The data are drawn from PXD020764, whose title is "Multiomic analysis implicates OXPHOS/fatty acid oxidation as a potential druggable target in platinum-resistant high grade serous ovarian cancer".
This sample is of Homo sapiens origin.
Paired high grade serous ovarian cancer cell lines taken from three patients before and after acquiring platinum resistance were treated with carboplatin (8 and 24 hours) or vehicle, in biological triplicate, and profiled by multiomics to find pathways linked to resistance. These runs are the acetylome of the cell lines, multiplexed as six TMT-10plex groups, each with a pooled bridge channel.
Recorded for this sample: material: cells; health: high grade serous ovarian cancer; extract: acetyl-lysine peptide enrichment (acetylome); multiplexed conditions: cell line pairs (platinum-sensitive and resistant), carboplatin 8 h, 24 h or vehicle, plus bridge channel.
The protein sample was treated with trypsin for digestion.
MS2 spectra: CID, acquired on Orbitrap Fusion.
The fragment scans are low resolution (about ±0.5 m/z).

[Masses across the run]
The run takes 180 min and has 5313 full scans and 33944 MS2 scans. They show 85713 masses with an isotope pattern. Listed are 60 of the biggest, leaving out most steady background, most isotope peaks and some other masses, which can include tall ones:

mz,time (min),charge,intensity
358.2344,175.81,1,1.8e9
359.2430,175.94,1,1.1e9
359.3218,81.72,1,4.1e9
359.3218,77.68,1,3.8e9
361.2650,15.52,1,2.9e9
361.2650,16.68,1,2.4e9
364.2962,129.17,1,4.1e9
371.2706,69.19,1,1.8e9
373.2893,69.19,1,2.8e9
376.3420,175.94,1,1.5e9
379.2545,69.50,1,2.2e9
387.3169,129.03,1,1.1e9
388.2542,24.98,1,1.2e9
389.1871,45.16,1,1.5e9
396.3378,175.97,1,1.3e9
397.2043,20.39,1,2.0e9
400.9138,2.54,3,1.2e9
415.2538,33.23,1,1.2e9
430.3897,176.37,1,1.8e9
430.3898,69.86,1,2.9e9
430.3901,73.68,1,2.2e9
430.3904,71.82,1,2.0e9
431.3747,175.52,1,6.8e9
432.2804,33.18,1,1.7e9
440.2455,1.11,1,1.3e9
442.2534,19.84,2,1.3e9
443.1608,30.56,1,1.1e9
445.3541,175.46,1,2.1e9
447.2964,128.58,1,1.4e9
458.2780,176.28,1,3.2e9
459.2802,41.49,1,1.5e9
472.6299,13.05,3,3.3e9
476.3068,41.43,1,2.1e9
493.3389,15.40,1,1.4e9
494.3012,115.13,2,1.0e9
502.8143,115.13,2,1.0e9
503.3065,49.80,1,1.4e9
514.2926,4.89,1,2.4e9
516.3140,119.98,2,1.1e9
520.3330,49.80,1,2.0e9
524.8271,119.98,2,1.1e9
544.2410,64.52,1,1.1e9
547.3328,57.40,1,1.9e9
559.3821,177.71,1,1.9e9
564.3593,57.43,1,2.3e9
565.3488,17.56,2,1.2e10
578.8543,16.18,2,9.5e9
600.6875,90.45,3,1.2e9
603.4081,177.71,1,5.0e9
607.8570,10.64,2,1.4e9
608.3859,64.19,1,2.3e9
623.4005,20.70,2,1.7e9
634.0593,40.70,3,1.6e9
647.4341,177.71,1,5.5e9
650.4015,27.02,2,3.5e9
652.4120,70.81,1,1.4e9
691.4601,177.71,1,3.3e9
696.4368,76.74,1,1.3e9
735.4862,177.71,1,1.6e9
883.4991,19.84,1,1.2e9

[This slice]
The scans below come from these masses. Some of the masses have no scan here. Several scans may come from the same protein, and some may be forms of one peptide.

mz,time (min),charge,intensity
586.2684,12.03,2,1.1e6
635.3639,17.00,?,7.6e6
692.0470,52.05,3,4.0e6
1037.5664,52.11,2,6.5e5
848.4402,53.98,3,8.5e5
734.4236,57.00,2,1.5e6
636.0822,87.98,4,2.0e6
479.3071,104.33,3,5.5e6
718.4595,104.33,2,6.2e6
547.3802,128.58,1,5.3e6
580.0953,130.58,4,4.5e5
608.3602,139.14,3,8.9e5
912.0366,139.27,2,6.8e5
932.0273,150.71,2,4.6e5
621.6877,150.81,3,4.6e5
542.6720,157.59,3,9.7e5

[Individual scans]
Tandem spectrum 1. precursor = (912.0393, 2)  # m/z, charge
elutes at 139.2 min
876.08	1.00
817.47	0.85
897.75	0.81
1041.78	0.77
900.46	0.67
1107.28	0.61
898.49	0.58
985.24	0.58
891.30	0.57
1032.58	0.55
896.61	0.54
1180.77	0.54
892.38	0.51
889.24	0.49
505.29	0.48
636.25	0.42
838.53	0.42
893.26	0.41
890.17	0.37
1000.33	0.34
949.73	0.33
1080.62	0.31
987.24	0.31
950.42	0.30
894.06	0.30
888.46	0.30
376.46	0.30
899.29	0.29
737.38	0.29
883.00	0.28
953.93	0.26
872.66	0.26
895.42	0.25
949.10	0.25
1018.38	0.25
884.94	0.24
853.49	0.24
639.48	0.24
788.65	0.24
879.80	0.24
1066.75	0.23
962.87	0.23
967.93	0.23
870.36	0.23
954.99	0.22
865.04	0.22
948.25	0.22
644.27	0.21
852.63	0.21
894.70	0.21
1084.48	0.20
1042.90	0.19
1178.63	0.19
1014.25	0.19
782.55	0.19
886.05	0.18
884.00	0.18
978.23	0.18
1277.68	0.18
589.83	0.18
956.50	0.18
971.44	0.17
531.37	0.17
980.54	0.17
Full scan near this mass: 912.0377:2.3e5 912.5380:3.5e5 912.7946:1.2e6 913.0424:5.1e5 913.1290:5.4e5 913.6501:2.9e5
Peak annotations:
376.46,y1 +K(tmt)
782.55,y4 +WYG
853.49,y5 +A
1066.75,y7 +VN
531.37,b3 +(tmt)-MGL
644.27,b4 +I
1041.78,b8
838.53,b6-H2O
1042.90,b8 iso1
Call: (tmt)-MGLIIVNAWYGK(tmt)
Estimated confidence: fairly confident, 90%

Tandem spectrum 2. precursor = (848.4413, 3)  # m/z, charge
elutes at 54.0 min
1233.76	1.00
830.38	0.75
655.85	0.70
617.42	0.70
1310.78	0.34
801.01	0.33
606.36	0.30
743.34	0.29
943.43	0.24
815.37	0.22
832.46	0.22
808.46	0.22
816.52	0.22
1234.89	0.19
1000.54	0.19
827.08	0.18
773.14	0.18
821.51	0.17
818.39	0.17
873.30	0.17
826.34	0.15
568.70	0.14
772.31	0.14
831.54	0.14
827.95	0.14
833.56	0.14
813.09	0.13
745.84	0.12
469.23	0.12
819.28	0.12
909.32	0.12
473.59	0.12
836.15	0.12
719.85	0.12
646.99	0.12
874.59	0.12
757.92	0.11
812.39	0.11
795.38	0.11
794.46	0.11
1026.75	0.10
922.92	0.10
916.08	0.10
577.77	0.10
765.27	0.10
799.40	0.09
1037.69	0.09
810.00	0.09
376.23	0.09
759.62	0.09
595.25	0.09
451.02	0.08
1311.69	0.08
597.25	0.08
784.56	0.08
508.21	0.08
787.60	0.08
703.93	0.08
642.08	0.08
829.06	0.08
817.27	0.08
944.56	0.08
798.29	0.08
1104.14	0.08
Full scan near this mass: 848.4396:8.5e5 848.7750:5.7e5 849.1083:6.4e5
Peak annotations:
595.25,y5
765.27,y6 +K(ac)
909.32,y8 +GS
1037.69,y9 +Q
1233.76,y11 +PV
617.42,y11 2+
772.31,y15 2+
801.01,y16 2+ +G
743.34,b6
943.43,b8 +VT
1000.54,b9 +G
606.36,b12 2+ +PGG
1310.78,b13 +V
655.85,b13 2+
469.23,b3-H2O
646.99,b13-H2O 2+
944.56,b8 iso1
1234.89,y11 iso1
1311.69,b13 iso1
Call: (tmt)-GAEAANVTGPGGVPVQGSK(ac)YAADR
Estimated confidence: fairly confident, 90%

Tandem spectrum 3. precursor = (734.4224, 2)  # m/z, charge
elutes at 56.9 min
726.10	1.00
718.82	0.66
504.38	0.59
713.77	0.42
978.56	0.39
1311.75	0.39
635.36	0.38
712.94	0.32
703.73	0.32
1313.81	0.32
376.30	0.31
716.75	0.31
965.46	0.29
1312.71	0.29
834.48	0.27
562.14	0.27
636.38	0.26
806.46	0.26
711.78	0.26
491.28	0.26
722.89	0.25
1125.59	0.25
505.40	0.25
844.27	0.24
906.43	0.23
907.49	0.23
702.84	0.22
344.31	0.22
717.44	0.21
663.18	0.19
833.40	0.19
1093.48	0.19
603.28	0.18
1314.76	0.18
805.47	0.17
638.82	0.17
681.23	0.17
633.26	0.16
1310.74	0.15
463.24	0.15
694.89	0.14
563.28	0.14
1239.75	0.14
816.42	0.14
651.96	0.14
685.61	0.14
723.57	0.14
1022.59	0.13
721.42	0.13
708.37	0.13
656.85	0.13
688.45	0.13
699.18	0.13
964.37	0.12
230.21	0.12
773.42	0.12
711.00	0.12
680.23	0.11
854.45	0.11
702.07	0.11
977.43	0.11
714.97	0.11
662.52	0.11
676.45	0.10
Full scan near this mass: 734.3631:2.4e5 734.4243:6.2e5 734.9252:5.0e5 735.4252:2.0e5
Peak annotations:
376.30,y1 +K(tmt)
504.38,y3 +GA
635.36,y4 +M
805.47,y5 +K(ac)
906.43,y6 +T
977.43,y7 +A
344.31,b1 +(tmt)-N
491.28,b2 +F
833.40,b5 +ATK(ac)
964.37,b6 +M
816.42,b5-NH3
463.24,a2
505.40,y3 iso1
Call: (tmt)-NFATK(ac)MGAK(tmt)
Estimated confidence: confident, 99%

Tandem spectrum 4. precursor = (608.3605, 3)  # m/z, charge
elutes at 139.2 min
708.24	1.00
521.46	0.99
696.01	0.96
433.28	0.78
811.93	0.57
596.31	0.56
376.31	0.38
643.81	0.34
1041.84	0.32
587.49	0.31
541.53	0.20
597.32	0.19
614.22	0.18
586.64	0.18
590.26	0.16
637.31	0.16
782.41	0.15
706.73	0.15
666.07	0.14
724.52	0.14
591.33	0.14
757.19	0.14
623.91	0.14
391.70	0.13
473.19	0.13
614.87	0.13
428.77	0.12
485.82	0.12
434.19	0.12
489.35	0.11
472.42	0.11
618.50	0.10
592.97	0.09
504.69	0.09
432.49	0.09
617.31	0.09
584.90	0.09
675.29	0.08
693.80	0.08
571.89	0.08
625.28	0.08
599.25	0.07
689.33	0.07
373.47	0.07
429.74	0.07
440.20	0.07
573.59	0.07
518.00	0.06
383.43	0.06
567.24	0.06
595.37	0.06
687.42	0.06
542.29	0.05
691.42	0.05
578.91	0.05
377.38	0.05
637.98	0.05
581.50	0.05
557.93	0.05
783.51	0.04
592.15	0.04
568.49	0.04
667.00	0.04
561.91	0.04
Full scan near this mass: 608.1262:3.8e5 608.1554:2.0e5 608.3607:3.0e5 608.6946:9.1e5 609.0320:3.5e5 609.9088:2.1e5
Peak annotations:
376.31,y1 +K(tmt)
433.28,y2 +G
596.31,y3 +Y
782.41,y4 +W
391.70,y4 2+
590.26,y8 2+
428.77,b6 2+
485.82,b7 2+ +N
521.46,b8 2+ +A
614.22,b9 2+ +W
696.01,b10 2+ +Y
724.52,b11 2+ +G
377.38,y1 iso1
434.19,y2 iso1
597.32,y3 iso1
783.51,y4 iso1
Call: (tmt)-MGLIIVNAWYGK(tmt)
Estimated confidence: confident, 99%

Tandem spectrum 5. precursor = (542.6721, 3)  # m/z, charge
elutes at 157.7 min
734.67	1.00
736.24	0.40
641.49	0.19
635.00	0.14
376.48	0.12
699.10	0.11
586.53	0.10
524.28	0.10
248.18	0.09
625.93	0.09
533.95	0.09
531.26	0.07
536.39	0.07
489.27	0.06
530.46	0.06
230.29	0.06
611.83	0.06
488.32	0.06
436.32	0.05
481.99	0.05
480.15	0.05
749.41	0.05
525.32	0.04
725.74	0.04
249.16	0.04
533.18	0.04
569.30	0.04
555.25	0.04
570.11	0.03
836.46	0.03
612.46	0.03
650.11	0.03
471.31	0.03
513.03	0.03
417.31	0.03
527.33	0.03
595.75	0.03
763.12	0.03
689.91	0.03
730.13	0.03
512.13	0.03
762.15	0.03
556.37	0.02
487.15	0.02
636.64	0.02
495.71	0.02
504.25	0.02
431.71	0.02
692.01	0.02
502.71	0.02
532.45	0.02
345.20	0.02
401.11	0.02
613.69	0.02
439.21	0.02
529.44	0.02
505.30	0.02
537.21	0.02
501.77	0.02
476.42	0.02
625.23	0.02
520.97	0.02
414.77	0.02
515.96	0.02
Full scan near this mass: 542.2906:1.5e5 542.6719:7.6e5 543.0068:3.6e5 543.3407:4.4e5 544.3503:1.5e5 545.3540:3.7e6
Peak annotations:
376.48,y1 +K(tmt)
489.27,y2 +L
Call: (tmt)-FVVSSQLFLK(tmt)
Estimated confidence: fairly confident, 90%

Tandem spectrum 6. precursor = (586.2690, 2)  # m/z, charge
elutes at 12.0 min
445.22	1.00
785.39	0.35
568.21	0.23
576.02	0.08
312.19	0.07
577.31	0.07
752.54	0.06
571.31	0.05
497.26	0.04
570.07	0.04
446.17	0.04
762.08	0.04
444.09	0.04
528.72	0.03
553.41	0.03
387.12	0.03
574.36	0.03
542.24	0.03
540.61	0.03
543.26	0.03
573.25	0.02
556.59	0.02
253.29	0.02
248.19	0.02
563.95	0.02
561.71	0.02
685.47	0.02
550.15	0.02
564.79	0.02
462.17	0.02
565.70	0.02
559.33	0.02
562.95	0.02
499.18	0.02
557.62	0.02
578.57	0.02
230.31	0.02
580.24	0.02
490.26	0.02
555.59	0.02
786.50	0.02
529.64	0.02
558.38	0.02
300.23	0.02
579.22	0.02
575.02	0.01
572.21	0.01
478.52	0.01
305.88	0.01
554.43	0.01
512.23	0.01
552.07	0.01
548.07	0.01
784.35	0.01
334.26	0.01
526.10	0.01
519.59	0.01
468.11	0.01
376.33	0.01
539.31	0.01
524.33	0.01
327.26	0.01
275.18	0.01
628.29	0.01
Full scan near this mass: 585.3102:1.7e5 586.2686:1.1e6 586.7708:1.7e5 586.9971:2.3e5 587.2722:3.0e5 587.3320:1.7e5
Peak annotations: no assignments
Call: unidentified

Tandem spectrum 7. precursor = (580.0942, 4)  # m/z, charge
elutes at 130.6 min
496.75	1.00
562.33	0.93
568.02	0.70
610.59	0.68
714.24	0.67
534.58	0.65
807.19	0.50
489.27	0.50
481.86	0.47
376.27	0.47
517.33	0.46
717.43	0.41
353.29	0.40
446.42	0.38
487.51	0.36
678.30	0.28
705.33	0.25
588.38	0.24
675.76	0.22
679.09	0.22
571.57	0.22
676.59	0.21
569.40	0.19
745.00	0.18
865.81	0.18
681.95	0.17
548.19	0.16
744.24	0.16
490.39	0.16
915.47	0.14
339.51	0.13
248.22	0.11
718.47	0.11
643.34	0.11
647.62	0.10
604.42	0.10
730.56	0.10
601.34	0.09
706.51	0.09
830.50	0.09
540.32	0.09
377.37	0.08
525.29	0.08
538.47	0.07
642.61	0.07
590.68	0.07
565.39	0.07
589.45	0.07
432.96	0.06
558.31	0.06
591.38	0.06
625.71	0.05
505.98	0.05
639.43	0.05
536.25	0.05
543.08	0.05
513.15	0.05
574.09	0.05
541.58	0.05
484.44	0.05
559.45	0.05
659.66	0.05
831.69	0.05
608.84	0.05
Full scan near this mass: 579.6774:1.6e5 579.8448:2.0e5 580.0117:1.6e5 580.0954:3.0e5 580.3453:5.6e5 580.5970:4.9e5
Peak annotations:
376.27,y1 +K(tmt)
489.27,y2 +L
588.38,y3 +V
717.43,y4 +E
830.50,y5 +L
484.44,y6 2+ +H
569.40,y8 2+ +LG
643.34,y9 2+ +F
678.30,y10 2+ +A
714.24,y11 2+ +A
807.19,y12 2+ +W
705.33,b4
353.29,b4 2+
446.42,b5 2+ +W
481.86,b6 2+ +A
517.33,b7 2+ +A
590.68,b8 2+ +F
647.62,b9 2+ +L
675.76,b10 2+ +G
744.24,b11 2+ +H
496.75,b11 3+
534.58,b12 3+ +L
915.47,b14 2+ +EV
610.59,b14 3+
540.32,a3
377.37,y1 iso1
490.39,y2 iso1
589.45,y3 iso1
706.51,b4 iso1
718.47,y4 iso1
831.69,y5 iso1
Call: (tmt)-QPLHWAAFLGHLEVLK(tmt)
Estimated confidence: confident, 99%

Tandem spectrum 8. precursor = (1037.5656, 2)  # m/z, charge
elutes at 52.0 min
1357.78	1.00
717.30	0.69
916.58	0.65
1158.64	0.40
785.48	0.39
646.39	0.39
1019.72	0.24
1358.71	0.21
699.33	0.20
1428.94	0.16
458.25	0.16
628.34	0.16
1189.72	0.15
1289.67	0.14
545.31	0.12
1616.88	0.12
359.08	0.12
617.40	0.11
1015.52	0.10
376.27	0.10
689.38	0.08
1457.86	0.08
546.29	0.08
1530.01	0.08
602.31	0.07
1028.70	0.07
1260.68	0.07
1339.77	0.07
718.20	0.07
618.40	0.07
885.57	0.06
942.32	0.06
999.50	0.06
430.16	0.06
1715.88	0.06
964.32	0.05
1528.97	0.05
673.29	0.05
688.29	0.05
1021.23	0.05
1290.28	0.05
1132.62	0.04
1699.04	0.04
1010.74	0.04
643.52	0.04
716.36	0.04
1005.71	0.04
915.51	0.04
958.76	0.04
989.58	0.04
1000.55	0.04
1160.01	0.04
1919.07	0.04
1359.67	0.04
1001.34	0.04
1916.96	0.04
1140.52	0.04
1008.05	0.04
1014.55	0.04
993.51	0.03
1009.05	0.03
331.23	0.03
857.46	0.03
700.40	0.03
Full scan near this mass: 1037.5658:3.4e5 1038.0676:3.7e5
Peak annotations:
376.27,y1 +K(tmt)
617.40,y3 +AK(ac)
785.48,y5 +PA
916.58,y6 +M
1132.62,y8 +TD
1189.72,y9 +G
1260.68,y10 +A
1357.78,y11 +P
1428.94,y12 +A
1616.88,y14 +ST
1715.88,y15 +V
458.25,b2 +(tmt)-EV
545.31,b3 +S
646.39,b4 +T
717.30,b5 +A
885.57,b7 +PA
1158.64,b10 +GTD
1289.67,b11 +M
1457.86,b13 +PA
1014.55,y7-NH3
1339.77,y11-H2O
628.34,b4-H2O
699.33,b5-H2O
1140.52,b10-H2O
331.23,a1
689.38,a5
857.46,a7
1015.52,a9
1028.70,p-H2O 2+
718.20,b5 iso1
1358.71,y11 iso1
Call: (tmt)-EVSTAPAGTDMPAAK(ac)K(tmt)
Estimated confidence: confident, 99%

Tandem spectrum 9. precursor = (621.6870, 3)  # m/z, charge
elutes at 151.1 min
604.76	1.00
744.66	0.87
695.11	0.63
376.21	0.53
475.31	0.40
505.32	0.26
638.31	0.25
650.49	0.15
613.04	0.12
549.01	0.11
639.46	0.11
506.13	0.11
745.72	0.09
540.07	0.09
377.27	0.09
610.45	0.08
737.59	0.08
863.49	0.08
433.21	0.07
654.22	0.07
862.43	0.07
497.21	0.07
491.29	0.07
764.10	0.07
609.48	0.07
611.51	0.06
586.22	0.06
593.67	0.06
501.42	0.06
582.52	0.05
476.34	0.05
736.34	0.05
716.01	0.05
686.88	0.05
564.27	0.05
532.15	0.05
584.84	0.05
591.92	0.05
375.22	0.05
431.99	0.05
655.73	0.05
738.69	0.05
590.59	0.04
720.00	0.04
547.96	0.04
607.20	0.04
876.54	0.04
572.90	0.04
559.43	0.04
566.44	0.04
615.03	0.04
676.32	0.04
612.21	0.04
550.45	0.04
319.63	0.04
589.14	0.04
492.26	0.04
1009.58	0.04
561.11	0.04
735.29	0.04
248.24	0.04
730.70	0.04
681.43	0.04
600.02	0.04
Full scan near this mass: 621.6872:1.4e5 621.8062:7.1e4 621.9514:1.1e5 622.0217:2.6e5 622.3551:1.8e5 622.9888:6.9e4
Peak annotations:
376.21,y1 +K(tmt)
475.31,y2 +V
638.31,y3 +Y
862.43,b5
1009.58,b6 +F
505.32,b6 2+
549.01,b7 2+ +S
613.04,b8 2+ +E
695.11,b9 2+ +Y
744.66,b10 2+ +V
604.76,b8-H2O 2+
377.27,y1 iso1
476.34,y2 iso1
639.46,y3 iso1
Call: (tmt)-LYWAVFSEYVK(tmt)
Estimated confidence: confident, 99%

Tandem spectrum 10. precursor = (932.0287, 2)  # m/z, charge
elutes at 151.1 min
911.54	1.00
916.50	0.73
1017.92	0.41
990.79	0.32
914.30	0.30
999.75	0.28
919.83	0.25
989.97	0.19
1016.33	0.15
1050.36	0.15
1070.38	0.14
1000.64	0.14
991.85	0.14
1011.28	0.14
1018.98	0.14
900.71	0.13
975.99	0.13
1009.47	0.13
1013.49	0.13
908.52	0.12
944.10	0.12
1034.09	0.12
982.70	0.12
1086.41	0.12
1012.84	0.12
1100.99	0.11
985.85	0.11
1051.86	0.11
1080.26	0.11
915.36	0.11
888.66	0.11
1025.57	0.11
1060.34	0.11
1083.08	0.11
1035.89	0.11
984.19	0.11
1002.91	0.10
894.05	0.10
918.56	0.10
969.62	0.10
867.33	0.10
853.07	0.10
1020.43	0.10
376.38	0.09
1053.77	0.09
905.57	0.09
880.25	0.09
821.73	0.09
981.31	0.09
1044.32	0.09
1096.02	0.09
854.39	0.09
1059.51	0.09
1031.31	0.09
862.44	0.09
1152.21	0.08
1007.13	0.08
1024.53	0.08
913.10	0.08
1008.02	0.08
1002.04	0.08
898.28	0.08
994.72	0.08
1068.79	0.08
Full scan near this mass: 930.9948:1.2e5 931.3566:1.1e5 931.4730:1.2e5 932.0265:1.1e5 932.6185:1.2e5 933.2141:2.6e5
The same neutral mass as scan 9, in a different charge state and at about the same time. Shared peaks include that scan's b5, b6 and y1.
Peak annotations:
376.38,y1 +K(tmt)
854.39,y5
862.44,b5
1009.47,b6 +F
Call: (tmt)-LYWAVFSEYVK(tmt)
Estimated confidence: tentative, 55%
Other candidates: none of these, tentative, 45%

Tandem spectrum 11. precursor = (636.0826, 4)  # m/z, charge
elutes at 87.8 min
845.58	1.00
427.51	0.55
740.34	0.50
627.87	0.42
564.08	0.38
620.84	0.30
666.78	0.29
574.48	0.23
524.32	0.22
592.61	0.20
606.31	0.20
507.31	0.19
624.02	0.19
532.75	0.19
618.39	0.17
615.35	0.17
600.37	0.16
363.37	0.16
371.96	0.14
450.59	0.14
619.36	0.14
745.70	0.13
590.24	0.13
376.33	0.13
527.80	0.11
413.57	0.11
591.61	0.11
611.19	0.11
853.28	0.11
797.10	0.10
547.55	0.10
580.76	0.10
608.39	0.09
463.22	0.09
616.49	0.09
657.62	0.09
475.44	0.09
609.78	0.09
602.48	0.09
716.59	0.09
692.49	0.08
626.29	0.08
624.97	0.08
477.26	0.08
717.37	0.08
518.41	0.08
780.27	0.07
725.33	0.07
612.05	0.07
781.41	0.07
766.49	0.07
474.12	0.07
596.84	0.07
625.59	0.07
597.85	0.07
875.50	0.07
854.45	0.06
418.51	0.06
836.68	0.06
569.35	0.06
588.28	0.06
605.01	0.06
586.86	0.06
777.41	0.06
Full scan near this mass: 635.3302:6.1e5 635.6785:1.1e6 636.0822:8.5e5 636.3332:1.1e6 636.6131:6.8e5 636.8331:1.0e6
Peak annotations:
376.33,y1 +K(tmt)
463.22,y2 +S
600.37,y3 +H
588.28,y7 2+
740.34,y10 2+ +FGV
564.08,y12 3+ +PL
474.12,b2 +(tmt)-ED
611.19,b3 +H
725.33,b4 +N
363.37,b4 2+
853.28,b5 +Q
427.51,b5 2+
854.45,b5 iso1
Call: (tmt)-EDHNQPLFGVQFNWHSK(tmt)
Estimated confidence: confident, 99%

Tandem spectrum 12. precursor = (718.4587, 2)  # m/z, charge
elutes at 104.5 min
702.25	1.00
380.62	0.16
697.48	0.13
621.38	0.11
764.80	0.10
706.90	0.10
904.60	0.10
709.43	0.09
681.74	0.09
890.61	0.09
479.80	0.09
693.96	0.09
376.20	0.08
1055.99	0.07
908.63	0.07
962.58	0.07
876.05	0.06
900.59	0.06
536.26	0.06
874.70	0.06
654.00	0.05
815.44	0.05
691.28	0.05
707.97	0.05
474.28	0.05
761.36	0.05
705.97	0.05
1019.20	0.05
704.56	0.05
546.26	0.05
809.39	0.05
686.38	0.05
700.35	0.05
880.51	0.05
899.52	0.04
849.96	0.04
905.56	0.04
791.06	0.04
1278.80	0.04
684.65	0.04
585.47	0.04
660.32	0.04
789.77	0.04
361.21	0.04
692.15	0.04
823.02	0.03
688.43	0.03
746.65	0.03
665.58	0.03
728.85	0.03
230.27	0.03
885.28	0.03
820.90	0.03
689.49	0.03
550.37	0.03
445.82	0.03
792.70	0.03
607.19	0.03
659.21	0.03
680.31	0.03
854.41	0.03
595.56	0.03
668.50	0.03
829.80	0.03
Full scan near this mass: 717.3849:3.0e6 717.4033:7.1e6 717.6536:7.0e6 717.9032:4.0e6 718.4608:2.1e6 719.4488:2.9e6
Peak annotations:
376.20,y1 +K(tmt)
546.26,y2 +K(ac)
815.44,y5 +VGI
962.58,y6 +F
361.21,b1 +(tmt)-M
474.28,b2 +I
621.38,b3 +F
890.61,b6 +VGI
702.25,b4-H2O
709.43,p-H2O 2+
Call: (tmt)-MIFVGIK(ac)K(tmt)
Estimated confidence: fairly confident, 95%

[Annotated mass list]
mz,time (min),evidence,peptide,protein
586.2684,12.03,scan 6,unlabelled,-
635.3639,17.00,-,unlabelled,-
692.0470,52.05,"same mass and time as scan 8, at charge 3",(tmt)-EVSTAPAGTDMPAAK(ac)K(tmt),EED
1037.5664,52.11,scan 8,(tmt)-EVSTAPAGTDMPAAK(ac)K(tmt),EED
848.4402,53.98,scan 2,(tmt)-GAEAANVTGPGGVPVQGSK(ac)YAADR,YBX1
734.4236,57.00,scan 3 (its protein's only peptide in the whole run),(tmt)-NFATK(ac)MGAK(tmt),PFKM (rests on one peptide)
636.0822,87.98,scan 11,(tmt)-EDHNQPLFGVQFNWHSK(tmt),EED
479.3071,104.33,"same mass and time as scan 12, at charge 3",(tmt)-MIFVGIK(ac)K(tmt),CYCS
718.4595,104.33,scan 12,(tmt)-MIFVGIK(ac)K(tmt),CYCS
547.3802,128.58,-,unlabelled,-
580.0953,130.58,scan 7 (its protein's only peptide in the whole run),(tmt)-QPLHWAAFLGHLEVLK(tmt),ANKRD52 (rests on one peptide)
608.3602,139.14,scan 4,(tmt)-MGLIIVNAWYGK(tmt),DNAJC11
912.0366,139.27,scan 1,(tmt)-MGLIIVNAWYGK(tmt),DNAJC11
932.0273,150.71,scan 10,(tmt)-LYWAVFSEYVK(tmt) (uncertain),"GNPAT, if the peptide is right"
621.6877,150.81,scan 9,(tmt)-LYWAVFSEYVK(tmt),GNPAT
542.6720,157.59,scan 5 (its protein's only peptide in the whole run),(tmt)-FVVSSQLFLK(tmt),MRPL30 (rests on one peptide)

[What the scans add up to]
- Scans 8 and 11: 2 peptides of Polycomb protein EED (EED, O75530). These scans cover residues 5-20 and 90-106 of its 441 residues.